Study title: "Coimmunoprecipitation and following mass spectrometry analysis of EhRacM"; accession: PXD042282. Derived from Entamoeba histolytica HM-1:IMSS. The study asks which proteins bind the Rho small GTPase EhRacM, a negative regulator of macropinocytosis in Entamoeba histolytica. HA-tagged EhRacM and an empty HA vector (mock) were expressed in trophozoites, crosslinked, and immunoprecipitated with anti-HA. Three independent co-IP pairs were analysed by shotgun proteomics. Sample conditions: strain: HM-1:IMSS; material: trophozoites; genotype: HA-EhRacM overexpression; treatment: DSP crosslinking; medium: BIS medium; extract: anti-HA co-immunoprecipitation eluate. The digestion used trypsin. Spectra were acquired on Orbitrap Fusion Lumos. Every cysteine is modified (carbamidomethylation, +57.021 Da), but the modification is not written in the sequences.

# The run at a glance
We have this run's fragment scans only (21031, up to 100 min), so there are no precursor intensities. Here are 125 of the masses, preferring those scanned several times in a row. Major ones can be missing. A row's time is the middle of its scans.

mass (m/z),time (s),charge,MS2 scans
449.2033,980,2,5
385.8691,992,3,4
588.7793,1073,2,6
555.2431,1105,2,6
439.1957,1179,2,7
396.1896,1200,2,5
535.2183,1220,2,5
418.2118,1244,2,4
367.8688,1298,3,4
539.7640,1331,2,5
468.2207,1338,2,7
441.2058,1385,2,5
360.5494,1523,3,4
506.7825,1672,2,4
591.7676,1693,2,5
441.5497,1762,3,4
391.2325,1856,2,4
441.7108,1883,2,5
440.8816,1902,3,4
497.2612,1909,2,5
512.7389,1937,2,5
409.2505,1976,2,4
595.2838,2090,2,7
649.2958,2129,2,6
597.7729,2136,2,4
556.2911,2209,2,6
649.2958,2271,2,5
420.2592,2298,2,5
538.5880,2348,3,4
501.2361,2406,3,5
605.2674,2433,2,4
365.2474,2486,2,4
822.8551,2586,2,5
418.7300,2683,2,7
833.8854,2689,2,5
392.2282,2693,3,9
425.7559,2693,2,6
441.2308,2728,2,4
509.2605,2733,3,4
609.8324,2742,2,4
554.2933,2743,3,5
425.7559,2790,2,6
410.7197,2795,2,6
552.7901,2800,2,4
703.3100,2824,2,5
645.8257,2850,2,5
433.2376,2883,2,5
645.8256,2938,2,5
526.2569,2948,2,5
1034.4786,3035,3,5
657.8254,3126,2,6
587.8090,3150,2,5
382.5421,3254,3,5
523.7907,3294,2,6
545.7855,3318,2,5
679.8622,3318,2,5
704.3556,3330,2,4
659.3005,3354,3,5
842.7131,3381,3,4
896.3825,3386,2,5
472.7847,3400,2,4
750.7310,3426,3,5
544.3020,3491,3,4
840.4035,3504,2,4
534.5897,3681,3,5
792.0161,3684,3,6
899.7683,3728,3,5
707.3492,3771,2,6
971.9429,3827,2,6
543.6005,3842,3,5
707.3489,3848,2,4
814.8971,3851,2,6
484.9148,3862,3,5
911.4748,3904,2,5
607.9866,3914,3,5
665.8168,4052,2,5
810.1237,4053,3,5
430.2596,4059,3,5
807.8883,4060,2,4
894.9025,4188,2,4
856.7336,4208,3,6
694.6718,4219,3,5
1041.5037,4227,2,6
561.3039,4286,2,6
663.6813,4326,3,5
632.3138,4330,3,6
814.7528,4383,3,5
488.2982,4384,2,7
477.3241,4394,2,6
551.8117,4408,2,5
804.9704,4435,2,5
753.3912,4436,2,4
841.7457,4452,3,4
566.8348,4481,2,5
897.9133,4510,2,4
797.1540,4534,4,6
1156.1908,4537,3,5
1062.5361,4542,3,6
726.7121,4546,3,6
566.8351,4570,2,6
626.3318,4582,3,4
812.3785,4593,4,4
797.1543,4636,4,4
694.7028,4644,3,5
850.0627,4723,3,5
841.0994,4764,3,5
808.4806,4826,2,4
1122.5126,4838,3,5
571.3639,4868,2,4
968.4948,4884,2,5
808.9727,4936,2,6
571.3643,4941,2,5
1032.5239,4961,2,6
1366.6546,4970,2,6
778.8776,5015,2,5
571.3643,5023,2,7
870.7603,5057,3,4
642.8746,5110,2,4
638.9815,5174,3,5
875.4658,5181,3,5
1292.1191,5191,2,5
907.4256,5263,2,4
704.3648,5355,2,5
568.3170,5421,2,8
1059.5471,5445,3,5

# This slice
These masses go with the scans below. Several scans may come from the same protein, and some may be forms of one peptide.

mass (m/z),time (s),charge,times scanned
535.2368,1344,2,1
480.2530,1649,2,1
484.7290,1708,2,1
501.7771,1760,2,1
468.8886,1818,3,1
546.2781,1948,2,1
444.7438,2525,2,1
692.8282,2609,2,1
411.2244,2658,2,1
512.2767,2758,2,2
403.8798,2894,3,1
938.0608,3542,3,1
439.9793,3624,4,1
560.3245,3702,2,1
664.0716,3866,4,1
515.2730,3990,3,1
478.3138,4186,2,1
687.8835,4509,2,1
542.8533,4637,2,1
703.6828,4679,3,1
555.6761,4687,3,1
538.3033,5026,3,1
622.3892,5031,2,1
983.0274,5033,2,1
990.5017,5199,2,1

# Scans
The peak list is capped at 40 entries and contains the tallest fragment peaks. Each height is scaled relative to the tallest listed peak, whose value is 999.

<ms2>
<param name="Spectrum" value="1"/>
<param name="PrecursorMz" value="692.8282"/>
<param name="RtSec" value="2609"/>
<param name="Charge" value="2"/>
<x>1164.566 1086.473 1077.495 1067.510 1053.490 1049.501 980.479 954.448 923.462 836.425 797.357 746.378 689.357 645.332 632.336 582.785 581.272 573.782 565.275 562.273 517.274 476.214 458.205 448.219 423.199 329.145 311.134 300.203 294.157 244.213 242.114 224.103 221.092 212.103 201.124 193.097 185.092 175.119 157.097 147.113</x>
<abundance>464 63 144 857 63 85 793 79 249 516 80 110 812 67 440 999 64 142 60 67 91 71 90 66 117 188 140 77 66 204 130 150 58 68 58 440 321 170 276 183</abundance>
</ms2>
Matched peaks:
ion	m/z
y1	175.119
y6	632.336
y7	689.357
y8	836.425
y9	923.462
y10	980.479
y11	1067.510
y12	1164.566
y12 2+	582.785
b2	221.092
y5-H2O	517.274
y11-H2O	1049.501
y12-H2O 2+	573.782
a2	193.097
int. PS	185.092
int. PSG-H2O	224.103
int. PSG	242.114
int. PSGS	329.145
int. PSGSF	476.214
ID: GYPSGSFGPTTSAR
Probability: 99%
Protein: Fumarate hydratase class I, anaerobic, putative (EHI_117270, C4MB76)
Probable co-eluting peptide: GVHEPNYYGSYTQSATM[+15.9949]R, charge 3, m/z 692.97; its peaks: b2 157.097, b3 294.157, b4 423.199, y5 581.272, b7 797.357

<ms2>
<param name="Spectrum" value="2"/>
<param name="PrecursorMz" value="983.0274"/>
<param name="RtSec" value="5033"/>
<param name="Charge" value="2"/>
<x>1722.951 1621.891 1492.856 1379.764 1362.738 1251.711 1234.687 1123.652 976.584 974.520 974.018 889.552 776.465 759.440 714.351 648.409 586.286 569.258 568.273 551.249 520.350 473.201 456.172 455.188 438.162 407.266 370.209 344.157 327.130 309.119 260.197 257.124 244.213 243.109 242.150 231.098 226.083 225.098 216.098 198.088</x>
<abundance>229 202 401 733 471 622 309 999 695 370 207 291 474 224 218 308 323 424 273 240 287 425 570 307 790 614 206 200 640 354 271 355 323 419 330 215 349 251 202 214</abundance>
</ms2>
Matched peaks:
ion	m/z
y2	260.197
y3	407.266
y4	520.350
y5	648.409
y6	776.465
y7	889.552
y8	976.584
y9	1123.652
y10	1251.711
y11	1379.764
y12	1492.856
y13	1621.891
y14	1722.951
b2	243.109
b3	344.157
b4	473.201
b5	586.286
y6-NH3	759.440
y10-NH3	1234.687
y11-NH3	1362.738
b2-H2O	225.098
b2-NH3	226.083
b3-NH3	327.130
b4-H2O	455.188
b4-NH3	456.172
b5-H2O	568.273
b5-NH3	569.258
precursor-H2O 2+	974.018
precursor-NH3 2+	974.520
int. NT-H2O	198.088
int. NT	216.098
int. TE	231.098
int. LQ	242.150
int. QQ	257.124
int. LQQ	370.209
ID: QNTELQQFSIQQLFIK
Probability: 99%
Protein: Uncharacterized protein (EHI_135800, C4M969)

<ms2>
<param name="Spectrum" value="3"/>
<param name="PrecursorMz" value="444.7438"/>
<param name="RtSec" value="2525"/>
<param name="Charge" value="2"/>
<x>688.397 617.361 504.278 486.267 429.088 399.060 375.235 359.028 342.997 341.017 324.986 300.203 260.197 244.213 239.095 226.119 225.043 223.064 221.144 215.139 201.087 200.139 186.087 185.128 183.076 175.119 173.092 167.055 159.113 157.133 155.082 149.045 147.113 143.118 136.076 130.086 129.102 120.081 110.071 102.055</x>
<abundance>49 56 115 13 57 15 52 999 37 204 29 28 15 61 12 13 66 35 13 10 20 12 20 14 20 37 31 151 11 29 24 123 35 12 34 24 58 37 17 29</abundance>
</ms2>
Matched peaks:
ion	m/z
y1	175.119
y3	375.235
y4	504.278
y5	617.361
y6	688.397
b2	201.087
y4-H2O	486.267
b2-H2O	183.076
a1	102.055
a2	173.092
ID: EAALESLR
Probability: 99%
Protein: AAA family ATPase, putative (EHI_069210, C4LWK9)

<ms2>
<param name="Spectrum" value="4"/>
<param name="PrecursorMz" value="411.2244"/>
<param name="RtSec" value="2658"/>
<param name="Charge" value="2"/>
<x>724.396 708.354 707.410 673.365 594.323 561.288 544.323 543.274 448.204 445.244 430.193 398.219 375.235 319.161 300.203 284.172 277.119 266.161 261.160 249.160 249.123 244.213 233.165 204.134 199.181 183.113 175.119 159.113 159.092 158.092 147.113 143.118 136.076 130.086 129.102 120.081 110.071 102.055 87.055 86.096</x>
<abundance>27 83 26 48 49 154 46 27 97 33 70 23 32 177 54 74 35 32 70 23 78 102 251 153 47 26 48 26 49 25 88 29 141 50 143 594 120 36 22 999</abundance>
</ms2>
Matched peaks:
ion	m/z
y1	147.113
y2	261.160
y6	708.354
b5	561.288
y1-H2O	129.102
y1-NH3	130.086
b5-H2O	543.274
a2	143.118
int. GKMM	448.204
Imm-L/I	86.096
Imm-N	87.055
ID: LGKMMNK
Probability: 25%
Next best: anything else, probability 75%
Protein: Meiotic recombination protein DMC1, putative (EHI_050430, C4LTR6), if the peptide is right

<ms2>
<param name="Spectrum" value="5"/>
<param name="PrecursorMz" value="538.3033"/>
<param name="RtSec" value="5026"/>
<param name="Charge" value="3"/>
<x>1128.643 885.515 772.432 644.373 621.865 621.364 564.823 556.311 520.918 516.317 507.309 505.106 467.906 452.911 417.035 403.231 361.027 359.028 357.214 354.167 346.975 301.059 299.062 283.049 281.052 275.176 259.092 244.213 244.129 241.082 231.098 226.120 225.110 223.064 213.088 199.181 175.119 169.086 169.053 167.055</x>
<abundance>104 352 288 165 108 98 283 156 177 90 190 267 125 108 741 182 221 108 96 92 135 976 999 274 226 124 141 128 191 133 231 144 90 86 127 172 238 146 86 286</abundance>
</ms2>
Matched peaks:
ion	m/z
y1	175.119
y3	403.231
y4	516.317
y5	644.373
y6	772.432
y7	885.515
y8 2+	507.309
y9	1128.643
y9 2+	564.823
y10 2+	621.364
b2	259.092
y9-NH3 2+	556.311
b2-H2O	241.082
b3-H2O	354.167
a2	231.098
int. IDK	357.214
y10 2+ isotope	621.865
ID: EELIDKLQQLLDR
Probability: 99%
Protein: Ras guanine nucleotide exchange factor, putative (EHI_148500, C4LT20)

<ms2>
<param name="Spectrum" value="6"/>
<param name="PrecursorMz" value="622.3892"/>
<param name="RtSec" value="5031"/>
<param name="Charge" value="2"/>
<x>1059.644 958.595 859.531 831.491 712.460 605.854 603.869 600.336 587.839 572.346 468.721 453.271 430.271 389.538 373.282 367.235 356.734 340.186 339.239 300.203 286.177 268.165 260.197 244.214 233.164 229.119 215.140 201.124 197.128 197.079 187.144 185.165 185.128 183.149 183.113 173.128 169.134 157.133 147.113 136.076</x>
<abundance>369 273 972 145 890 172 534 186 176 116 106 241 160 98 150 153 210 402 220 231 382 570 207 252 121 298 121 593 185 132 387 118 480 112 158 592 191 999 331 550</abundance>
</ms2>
Matched peaks:
ion	m/z
y1	147.113
y2	260.197
y3	373.282
y6	712.460
y6 2+	356.734
y7	859.531
y7 2+	430.271
y8	958.595
y9	1059.644
b2	185.128
b3	286.177
b3-H2O	268.165
b4-H2O	367.235
a2	157.133
int. TV-CO	173.128
int. TV-H2O	183.113
int. LT-CO	187.144
int. LT-H2O	197.128
int. TV	201.124
int. LT	215.140
int. PEL	340.186
int. PELL	453.271
ID: ALTVFPELLIK
Probability: 99%
Protein: Cullin family profile domain-containing protein (EHI_078420, B1N5E9)

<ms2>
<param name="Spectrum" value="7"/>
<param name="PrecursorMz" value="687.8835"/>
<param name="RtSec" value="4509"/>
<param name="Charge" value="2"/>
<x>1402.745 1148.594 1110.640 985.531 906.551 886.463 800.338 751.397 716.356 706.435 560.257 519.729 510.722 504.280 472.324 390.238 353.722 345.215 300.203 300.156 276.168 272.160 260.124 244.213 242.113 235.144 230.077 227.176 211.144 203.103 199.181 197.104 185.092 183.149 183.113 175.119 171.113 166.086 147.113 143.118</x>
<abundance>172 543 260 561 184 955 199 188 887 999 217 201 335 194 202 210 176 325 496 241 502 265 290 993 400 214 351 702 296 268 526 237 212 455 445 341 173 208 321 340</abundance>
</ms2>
Matched peaks:
ion	m/z
y1	175.119
y2	276.168
y4	504.280
y6	716.356
y8	886.463
y9	985.531
y10	1148.594
b2	227.176
b3	390.238
a2	199.181
ID: ILYVGLPDLDTR
Probability: 99%
Protein: AAA family ATPase, putative (EHI_069210, C4LWK9)

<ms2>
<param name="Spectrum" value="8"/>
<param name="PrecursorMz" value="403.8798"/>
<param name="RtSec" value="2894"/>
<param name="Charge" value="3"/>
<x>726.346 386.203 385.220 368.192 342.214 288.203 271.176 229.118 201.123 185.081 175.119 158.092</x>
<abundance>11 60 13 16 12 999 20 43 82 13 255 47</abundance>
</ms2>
Matched peaks: no assignments
ID: unknown

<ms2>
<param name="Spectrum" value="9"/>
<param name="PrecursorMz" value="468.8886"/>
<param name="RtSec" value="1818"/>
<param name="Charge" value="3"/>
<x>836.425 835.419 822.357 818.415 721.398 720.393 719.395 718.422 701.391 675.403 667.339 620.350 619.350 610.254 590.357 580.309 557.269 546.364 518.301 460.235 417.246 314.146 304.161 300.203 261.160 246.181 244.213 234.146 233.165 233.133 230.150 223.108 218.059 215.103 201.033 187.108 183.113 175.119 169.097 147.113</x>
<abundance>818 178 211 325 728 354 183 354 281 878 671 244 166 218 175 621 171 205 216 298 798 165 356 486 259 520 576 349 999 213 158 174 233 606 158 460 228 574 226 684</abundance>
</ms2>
Matched peaks:
ion	m/z
y1	175.119
y2	304.161
y3	417.246
y4	580.309
y5	667.339
b6	610.254
ID: ATHNEGQSYLER
Probability: 99%
Protein: Threonylcarbamoyladenosine tRNA methylthiotransferase (EHI_141830, C4LW30)

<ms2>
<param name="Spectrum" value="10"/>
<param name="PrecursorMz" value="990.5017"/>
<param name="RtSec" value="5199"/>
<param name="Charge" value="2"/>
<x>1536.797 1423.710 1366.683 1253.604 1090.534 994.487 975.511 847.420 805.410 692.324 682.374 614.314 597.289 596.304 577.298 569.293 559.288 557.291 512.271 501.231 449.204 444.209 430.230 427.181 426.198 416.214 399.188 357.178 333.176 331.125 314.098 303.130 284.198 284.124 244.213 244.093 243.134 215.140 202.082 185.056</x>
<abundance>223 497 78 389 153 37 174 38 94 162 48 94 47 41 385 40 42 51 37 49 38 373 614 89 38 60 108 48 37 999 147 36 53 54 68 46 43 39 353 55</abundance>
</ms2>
Matched peaks:
ion	m/z
y3	333.176
y4	430.230
y5	577.298
y6	692.324
y7	805.410
y9	975.511
y10	1090.534
y11	1253.604
y12	1366.683
y13	1423.710
y14	1536.797
b2	202.082
b3	331.125
b4	444.209
b5	557.291
b6	614.314
y5-H2O	559.288
b2-NH3	185.056
b3-NH3	314.098
b4-H2O	426.198
b4-NH3	427.181
b6-H2O	596.304
b6-NH3	597.289
a3	303.130
a4	416.214
int. EI-CO	215.140
int. EI	243.134
int. NE	244.093
int. PGE	284.124
int. IIG	284.198
int. NEI	357.178
int. GIYD	449.204
ID: SNEIIGIYDGLLDFPGEK
Probability: 99%
Protein: Uncharacterized protein (EHI_135800, C4M969)

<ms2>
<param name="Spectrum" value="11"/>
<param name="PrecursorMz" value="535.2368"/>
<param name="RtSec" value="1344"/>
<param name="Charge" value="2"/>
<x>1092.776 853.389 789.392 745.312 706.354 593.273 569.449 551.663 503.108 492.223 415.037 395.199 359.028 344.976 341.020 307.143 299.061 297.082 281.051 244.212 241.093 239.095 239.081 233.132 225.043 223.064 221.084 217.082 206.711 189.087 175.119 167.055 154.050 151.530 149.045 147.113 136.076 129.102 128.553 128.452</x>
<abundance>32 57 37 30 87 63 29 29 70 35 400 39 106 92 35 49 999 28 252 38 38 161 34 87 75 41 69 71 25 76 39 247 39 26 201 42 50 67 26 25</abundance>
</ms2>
Matched peaks:
ion	m/z
y1	147.113
y2	307.143
y4	492.223
y5	593.273
y6	706.354
y7	853.389
b2	217.082
y1-H2O	129.102
y7-CH4SO	789.392
b7-H2O	745.312
a2	189.087
ID: SEM[+15.9949]LTNACK
Probability: 90%
Protein: Fumarate hydratase class I, anaerobic, putative (EHI_117270, C4MB76)

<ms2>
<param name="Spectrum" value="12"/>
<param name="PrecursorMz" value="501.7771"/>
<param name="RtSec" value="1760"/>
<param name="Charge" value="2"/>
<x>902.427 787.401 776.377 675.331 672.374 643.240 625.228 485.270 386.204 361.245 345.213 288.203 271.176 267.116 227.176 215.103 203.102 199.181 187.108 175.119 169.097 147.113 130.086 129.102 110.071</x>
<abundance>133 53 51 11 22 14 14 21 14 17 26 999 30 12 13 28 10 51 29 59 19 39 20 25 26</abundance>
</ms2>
Matched peaks:
ion	m/z
y1	147.113
y3	345.213
y6	675.331
y7	776.377
b2	227.176
y1-H2O	129.102
y1-NH3	130.086
a2	199.181
ID: LLTSDQPTK
Probability: 90%
Protein: Uncharacterized protein (EHI_135800, C4M969)

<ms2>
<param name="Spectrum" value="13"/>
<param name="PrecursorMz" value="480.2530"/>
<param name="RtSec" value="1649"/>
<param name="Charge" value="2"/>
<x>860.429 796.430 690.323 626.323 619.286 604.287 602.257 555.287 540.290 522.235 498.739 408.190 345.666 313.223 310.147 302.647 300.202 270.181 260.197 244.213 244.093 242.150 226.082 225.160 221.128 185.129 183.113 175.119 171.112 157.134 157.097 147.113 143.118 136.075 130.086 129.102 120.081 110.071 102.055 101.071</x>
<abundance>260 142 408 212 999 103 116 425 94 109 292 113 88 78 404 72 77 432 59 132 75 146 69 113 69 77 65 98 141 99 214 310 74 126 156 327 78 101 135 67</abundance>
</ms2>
Matched peaks:
ion	m/z
y1	147.113
y3	408.190
y4	522.235
y5	619.286
y5 2+	310.147
y6	690.323
y6 2+	345.666
y8	860.429
b2	157.097
b3	270.181
y1-NH3	130.086
y5-CH4SO	555.287
y5-NH3	602.257
y6-CH4SO	626.323
y8-CH4SO	796.430
a2	129.102
int. GL-CO	143.118
int. LA-CO	157.134
int. GL	171.112
int. LA	185.129
int. GLA	242.150
ID: VGLAPNM[+15.9949]NK
Probability: 99%
Protein: Uncharacterized protein (EHI_135800, C4M969)

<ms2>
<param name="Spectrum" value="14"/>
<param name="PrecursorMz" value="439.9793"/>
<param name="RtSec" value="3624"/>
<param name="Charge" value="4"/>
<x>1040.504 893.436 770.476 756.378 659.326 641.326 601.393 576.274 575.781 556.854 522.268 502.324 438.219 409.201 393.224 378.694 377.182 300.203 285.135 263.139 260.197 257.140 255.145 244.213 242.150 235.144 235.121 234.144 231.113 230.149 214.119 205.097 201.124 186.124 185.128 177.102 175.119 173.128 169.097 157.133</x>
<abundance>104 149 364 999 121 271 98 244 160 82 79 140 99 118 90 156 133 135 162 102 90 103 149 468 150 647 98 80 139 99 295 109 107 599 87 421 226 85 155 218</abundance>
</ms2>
Matched peaks:
ion	m/z
y1	175.119
y3	393.224
y4	522.268
y5	659.326
y6	756.378
y6 2+	378.694
y7	893.436
y8	1040.504
y10 2+	641.326
b2	263.139
b3	377.182
y7-H2O 2+	438.219
y9-H2O 2+	575.781
y9-NH3 2+	576.274
a2	235.144
int. VN-CO	186.124
int. VN	214.119
int. LQ	242.150
int. FH-CO	257.140
int. FH	285.135
ID: YVNVLQFHPHEFAR
Probability: 99%
Protein: Ras guanine nucleotide exchange factor, putative (EHI_148500, C4LT20)

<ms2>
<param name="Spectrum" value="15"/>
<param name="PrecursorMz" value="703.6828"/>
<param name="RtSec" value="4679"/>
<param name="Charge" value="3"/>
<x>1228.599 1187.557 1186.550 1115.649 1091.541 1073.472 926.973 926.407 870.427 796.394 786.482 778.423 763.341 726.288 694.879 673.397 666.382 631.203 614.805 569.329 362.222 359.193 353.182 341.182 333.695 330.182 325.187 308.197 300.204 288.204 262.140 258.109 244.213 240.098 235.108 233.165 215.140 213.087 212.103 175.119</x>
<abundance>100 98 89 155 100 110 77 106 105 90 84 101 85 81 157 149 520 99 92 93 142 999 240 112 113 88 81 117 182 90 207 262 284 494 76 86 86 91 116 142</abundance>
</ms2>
Matched peaks:
ion	m/z
y2	262.140
y3	359.193
y5	569.329
y6	666.382
y6 2+	333.695
y9	1091.541
y10	1228.599
y10 2+	614.805
y13 2+	796.394
b2	258.109
y3-H2O	341.182
b2-H2O	240.098
b3-H2O	353.182
int. PD	213.087
int. FS	235.108
int. PPI	308.197
ID: EQLFSIYHDFYPPIPDK
Probability: 99%
Protein: Uncharacterized protein (EHI_135800, C4M969)

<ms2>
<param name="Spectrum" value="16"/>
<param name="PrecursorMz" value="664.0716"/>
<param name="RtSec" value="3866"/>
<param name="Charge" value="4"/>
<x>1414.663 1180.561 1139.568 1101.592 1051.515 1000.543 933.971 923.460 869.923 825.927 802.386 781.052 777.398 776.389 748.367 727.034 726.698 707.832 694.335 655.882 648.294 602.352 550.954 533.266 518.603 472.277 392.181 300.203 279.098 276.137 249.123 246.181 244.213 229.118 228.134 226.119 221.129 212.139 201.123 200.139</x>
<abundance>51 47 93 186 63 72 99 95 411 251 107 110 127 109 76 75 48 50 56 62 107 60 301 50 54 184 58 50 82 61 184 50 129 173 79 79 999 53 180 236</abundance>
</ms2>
Matched peaks:
ion	m/z
y4	533.266
y5	648.294
y6	776.389
y7	923.460
y8	1051.515
y9	1180.561
y11	1414.663
y11 2+	707.832
y14 2+	869.923
y15 2+	933.971
y19 3+	802.386
b2	249.123
y12-H2O 2+	748.367
a2	221.129
int. QV-CO	200.139
int. DL-CO	201.123
int. PQ	226.119
int. QV	228.134
int. DL	229.118
int. M[+15.9949]K	276.137
int. YD	279.098
int. YDL	392.181
ID: TFYDLM[+15.9949]KPQVSFEQFKDEQTR
Probability: 99%
Protein: Uncharacterized protein (EHI_135800, C4M969)

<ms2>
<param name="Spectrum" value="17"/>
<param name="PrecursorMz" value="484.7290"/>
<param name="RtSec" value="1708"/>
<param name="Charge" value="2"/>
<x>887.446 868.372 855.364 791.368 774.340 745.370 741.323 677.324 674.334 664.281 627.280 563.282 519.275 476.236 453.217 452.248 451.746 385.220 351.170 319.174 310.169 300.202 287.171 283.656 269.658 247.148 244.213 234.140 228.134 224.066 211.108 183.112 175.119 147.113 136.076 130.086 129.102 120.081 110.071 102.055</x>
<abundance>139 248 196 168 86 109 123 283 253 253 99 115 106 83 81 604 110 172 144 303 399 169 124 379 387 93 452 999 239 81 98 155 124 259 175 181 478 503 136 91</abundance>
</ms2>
Matched peaks:
ion	m/z
y1	147.113
y3	351.170
y5	627.280
y6	741.323
y7	855.364
b2	228.134
y1-H2O	129.102
y1-NH3	130.086
y3-CH4SO	287.171
y5-CH4SO	563.282
y6-CH4SO	677.324
y7-CH4SO	791.368
b2-NH3	211.108
Imm-E	102.055
Imm-F	120.081
ID: LNNFEGM[+15.9949]K
Probability: 99%
Protein: Ras guanine nucleotide exchange factor, putative (EHI_148500, C4LT20)

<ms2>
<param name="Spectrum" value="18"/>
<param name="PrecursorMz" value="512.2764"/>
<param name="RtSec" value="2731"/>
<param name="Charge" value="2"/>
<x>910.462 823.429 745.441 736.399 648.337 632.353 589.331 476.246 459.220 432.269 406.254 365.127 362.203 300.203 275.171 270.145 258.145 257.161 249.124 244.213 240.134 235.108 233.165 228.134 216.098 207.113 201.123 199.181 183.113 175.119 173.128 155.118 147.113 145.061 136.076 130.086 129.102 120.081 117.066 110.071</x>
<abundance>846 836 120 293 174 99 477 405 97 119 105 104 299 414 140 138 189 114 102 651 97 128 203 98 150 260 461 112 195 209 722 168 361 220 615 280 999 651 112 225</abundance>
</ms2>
Matched peaks:
ion	m/z
y1	147.113
y2	275.171
y3	362.203
y4	476.246
y5	589.331
y6	736.399
y7	823.429
y8	910.462
b2	201.123
y1-H2O	129.102
y1-NH3	130.086
y2-H2O	257.161
y2-NH3	258.145
y4-NH3	459.220
b2-H2O	183.113
b3-H2O	270.145
a2	173.128
int. SF-CO	207.113
int. SQ	216.098
int. LN	228.134
int. SF	235.108
Imm-F	120.081
ID: LSSFLNSQK
Probability: 99%
Protein: Uncharacterized protein (EHI_135800, C4M969)

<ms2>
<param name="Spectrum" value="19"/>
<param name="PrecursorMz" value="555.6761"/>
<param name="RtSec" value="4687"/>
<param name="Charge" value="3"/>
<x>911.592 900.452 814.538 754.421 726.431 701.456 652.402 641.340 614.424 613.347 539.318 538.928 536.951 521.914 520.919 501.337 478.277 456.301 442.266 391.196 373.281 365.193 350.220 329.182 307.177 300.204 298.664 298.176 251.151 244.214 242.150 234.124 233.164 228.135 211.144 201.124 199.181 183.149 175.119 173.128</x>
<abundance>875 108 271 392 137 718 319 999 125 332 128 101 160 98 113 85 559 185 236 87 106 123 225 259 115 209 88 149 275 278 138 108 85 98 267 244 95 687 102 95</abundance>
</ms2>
Matched peaks:
ion	m/z
y3	373.281
y4	501.337
y5	614.424
y6	701.456
y7	814.538
y8	911.592
y8 2+	456.301
b2	251.151
b3	350.220
b4	478.277
b5	641.340
b6	754.421
a5	613.347
a6	726.431
int. IS-CO	173.128
int. LP-CO	183.149
int. IS	201.124
int. LP	211.144
int. VQ	228.135
int. LQ	242.150
int. PIS	298.176
int. SLQ	329.182
int. HVQ	365.193
int. VQY	391.196
int. ISLQ	442.266
int. PISLQ	539.318
int. PISLQL	652.402
ID: LHVQYLPISLQLIK
Probability: 99%
Protein: Uncharacterized protein (EHI_135800, C4M969)

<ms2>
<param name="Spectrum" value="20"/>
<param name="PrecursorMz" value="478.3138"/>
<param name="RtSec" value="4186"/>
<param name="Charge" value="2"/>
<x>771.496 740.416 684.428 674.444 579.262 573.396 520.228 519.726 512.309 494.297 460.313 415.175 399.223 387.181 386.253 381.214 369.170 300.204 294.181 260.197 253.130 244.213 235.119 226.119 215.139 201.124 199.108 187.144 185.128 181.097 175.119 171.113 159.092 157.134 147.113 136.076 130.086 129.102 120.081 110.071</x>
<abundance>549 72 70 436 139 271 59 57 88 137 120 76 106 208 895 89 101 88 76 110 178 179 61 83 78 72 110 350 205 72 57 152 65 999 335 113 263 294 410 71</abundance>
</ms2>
Matched peaks:
ion	m/z
y1	147.113
y2	260.197
y4	460.313
y5	573.396
y6	674.444
y7	771.496
y7 2+	386.253
b2	185.128
y1-H2O	129.102
y1-NH3	130.086
a2	157.134
int. PT-CO	171.113
int. PT-H2O	181.097
int. TL-CO	187.144
int. PT	199.108
int. LS	201.124
int. TL	215.139
int. PTLS	399.223
int. PTLSL	512.309
ID: AIPTLSLLK
Probability: 99%
Protein: AAA family ATPase, putative (EHI_069210, C4LWK9)

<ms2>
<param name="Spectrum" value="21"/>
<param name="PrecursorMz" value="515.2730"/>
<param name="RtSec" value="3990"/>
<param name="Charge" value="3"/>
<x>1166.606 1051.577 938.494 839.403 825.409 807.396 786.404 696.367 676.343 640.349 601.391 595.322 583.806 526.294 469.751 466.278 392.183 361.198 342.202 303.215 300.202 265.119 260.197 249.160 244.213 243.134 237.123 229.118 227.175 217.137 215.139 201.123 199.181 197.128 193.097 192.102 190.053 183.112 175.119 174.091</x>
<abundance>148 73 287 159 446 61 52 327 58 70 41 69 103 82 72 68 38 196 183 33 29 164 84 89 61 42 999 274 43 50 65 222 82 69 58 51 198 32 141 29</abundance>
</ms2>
Matched peaks:
ion	m/z
y1	175.119
y2	303.215
y3	466.278
y4	595.322
y5	696.367
y6	825.409
y7	938.494
y7 2+	469.751
y8	1051.577
y8 2+	526.294
y9	1166.606
y9 2+	583.806
y10 2+	640.349
b2	265.119
y6-H2O	807.396
b11-H2O 2+	676.343
a2	237.123
int. LL-CO	199.181
int. ID-CO	201.123
int. LE-CO	215.139
int. LL	227.175
int. ID	229.118
int. LE	243.134
int. IDL	342.202
int. YID	392.183
ID: TYIDLLETEYKR
Probability: 99%
Protein: Uncharacterized protein (EHI_135800, C4M969)

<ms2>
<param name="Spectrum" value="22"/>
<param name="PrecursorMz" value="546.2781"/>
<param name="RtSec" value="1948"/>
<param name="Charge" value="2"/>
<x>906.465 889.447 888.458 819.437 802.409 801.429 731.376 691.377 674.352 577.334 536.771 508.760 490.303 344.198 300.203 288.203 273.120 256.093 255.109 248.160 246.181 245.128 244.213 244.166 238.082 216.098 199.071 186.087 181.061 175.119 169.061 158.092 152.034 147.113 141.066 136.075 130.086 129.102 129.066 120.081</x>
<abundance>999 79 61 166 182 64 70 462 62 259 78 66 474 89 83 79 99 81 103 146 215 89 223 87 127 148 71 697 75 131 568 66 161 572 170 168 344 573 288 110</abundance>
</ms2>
Matched peaks:
ion	m/z
y1	147.113
y2	246.181
y4	490.303
y5	577.334
y6	691.377
y7	819.437
y8	906.465
b2	186.087
b3	273.120
y1-H2O	129.102
y1-NH3	130.086
y6-NH3	674.352
y7-H2O	801.429
y7-NH3	802.409
y8-H2O	888.458
y8-NH3	889.447
y9-H2O 2+	508.760
b2-NH3	169.061
b3-H2O	255.109
b3-NH3	256.093
a2	158.092
int. QS	216.098
int. PF	245.128
int. PFV	344.198
Imm-F	120.081
ID: GQSQNSPFVK
Probability: 99%
Protein: Uncharacterized protein (EHI_135800, C4M969)

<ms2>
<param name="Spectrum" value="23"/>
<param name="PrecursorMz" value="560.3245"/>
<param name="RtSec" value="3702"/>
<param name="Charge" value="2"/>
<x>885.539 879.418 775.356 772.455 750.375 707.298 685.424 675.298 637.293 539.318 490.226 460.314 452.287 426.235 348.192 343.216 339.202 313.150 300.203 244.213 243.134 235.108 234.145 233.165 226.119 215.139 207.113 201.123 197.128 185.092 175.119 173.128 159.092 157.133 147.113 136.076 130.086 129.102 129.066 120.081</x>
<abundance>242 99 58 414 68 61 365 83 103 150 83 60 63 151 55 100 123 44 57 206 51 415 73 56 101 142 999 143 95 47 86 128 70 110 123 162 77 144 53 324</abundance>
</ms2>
Matched peaks:
ion	m/z
y1	147.113
y2	234.145
y4	460.314
y6	685.424
y6 2+	343.216
y7	772.455
y8	885.539
b2	235.108
b3	348.192
y1-H2O	129.102
y1-NH3	130.086
a2	207.113
int. IS-CO	173.128
int. SP	185.092
int. IS	201.123
int. PQ	226.119
int. SPQ	313.150
int. PQL	339.202
int. ISPQ	426.235
int. PQLI	452.287
int. PQLIS	539.318
Imm-F	120.081
ID: SFISPQLISK
Probability: 99%
Protein: Uncharacterized protein (EHI_135800, C4M969)
Probable co-eluting peptide: EIELFGEER, charge 2, m/z 561.28; its peaks: y1 175.119, b2 243.134, y4 490.226, y5 637.293, y6 750.375, y7 879.418

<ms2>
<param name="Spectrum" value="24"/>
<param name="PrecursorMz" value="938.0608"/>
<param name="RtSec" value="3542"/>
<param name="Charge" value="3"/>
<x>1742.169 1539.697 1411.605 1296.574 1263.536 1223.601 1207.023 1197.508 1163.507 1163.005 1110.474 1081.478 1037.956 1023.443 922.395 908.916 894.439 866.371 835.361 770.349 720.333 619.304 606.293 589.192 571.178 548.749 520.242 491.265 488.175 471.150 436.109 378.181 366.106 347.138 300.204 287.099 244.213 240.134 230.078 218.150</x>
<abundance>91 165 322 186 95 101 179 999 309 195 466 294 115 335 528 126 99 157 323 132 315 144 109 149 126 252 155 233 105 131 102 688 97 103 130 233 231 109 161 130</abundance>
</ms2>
Matched peaks:
ion	m/z
y2	218.150
y3	378.181
y4	491.265
y5	606.293
y6	720.333
y7	835.361
y8	922.395
y9	1023.443
y10	1110.474
y11	1197.508
y12	1296.574
y13	1411.605
y14	1539.697
y14 2+	770.349
y18 2+	1037.956
y19 2+	1081.478
y20 2+	1163.005
y22 2+	1263.536
b3	287.099
b5	488.175
b5-NH3	471.150
int. ND	230.078
int. SCV	347.138
int. FEKD	520.242
y20 2+ isotope	1163.507
ID: GNDNSYSCVFEKDVSSTSDNDICAK
Probability: 99%
Protein: Galactose-specific adhesin 170kD subunit, putative (EHI_042370, B1N559)

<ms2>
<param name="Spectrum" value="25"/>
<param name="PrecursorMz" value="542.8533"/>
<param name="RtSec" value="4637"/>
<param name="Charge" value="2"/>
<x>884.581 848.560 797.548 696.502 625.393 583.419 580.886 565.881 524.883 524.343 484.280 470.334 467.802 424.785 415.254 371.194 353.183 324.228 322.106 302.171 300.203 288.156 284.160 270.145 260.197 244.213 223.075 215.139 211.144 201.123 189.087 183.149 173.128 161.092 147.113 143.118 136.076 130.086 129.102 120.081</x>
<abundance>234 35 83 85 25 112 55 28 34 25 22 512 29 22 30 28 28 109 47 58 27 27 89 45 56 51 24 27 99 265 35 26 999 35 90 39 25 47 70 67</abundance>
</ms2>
Matched peaks:
ion	m/z
y1	147.113
y2	260.197
y4	470.334
y5	583.419
y6	696.502
y7	797.548
y8	884.581
b2	201.123
b3	288.156
y1-H2O	129.102
y1-NH3	130.086
b3-H2O	270.145
b4-H2O	371.194
b5-H2O	484.280
a2	173.128
int. ST-CO	161.092
int. IP-CO	183.149
int. ST	189.087
int. IP	211.144
int. TL	215.139
int. LST-H2O	284.160
int. LST	302.171
int. LIP	324.228
int. LSTL	415.254
ID: SLSTLIPLIK
Probability: 99%
Protein: AAA family ATPase, putative (EHI_069210, C4LWK9)

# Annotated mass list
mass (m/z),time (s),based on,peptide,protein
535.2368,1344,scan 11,SEM[+15.9949]LTNACK,"Fumarate hydratase class I, anaerobic, putative (C4MB76)"
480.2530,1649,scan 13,VGLAPNM[+15.9949]NK,Uncharacterized protein (C4M969)
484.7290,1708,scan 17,LNNFEGM[+15.9949]K,"Ras guanine nucleotide exchange factor, putative (C4LT20)"
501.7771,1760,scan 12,LLTSDQPTK,Uncharacterized protein (C4M969)
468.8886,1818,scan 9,ATHNEGQSYLER,Threonylcarbamoyladenosine tRNA methylthiotransferase (C4LW30)
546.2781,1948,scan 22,GQSQNSPFVK,Uncharacterized protein (C4M969)
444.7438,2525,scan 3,EAALESLR,"AAA family ATPase, putative (C4LWK9)"
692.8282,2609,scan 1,GYPSGSFGPTTSAR,"Fumarate hydratase class I, anaerobic, putative (C4MB76)"
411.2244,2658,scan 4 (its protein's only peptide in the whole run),LGKMMNK (only a guess),"Meiotic recombination protein DMC1, putative (C4LTR6), if the peptide is right (rests on one peptide)"
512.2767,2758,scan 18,LSSFLNSQK,Uncharacterized protein (C4M969)
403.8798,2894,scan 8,unknown,-
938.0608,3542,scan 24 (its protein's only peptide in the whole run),GNDNSYSCVFEKDVSSTSDNDICAK,"Galactose-specific adhesin 170kD subunit, putative (B1N559) (rests on one peptide)"
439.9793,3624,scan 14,YVNVLQFHPHEFAR,"Ras guanine nucleotide exchange factor, putative (C4LT20)"
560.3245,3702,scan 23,SFISPQLISK,Uncharacterized protein (C4M969)
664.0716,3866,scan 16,TFYDLM[+15.9949]KPQVSFEQFKDEQTR,Uncharacterized protein (C4M969)
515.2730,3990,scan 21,TYIDLLETEYKR,Uncharacterized protein (C4M969)
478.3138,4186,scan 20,AIPTLSLLK,"AAA family ATPase, putative (C4LWK9)"
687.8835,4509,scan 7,ILYVGLPDLDTR,"AAA family ATPase, putative (C4LWK9)"
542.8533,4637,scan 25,SLSTLIPLIK,"AAA family ATPase, putative (C4LWK9)"
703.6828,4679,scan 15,EQLFSIYHDFYPPIPDK,Uncharacterized protein (C4M969)
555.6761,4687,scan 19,LHVQYLPISLQLIK,Uncharacterized protein (C4M969)
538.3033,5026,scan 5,EELIDKLQQLLDR,"Ras guanine nucleotide exchange factor, putative (C4LT20)"
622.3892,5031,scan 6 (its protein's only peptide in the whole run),ALTVFPELLIK,Cullin family profile domain-containing protein (B1N5E9) (rests on one peptide)
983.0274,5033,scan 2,QNTELQQFSIQQLFIK,Uncharacterized protein (C4M969)
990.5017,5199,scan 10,SNEIIGIYDGLLDFPGEK,Uncharacterized protein (C4M969)

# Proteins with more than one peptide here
- Scans 1 and 11: 2 peptides of Fumarate hydratase class I, anaerobic, putative (EHI_117270, C4MB76). These scans cover residues 82-95 and 119-127 of its 206 residues.
- Scans 2, 10, 12, 13, 15, 16, 18, 19, 21, 22 and 23: 11 peptides of Uncharacterized protein (EHI_135800, C4M969). These scans cover residues 7-15, 31-47, 84-105, 158-182, 219-227, 241-254, 308-325, 369-389 and 398-407 of its 483 residues.
- Scans 3, 7, 20 and 25: 4 peptides of AAA family ATPase, putative (EHI_069210, C4LWK9). These scans cover residues 65-73, 309-318, 500-511 and 545-552 of its 595 residues.
- Scans 5, 14 and 17: 3 peptides of Ras guanine nucleotide exchange factor, putative (EHI_148500, C4LT20). These scans cover residues 165-177, 223-236 and 315-322 of its 493 residues.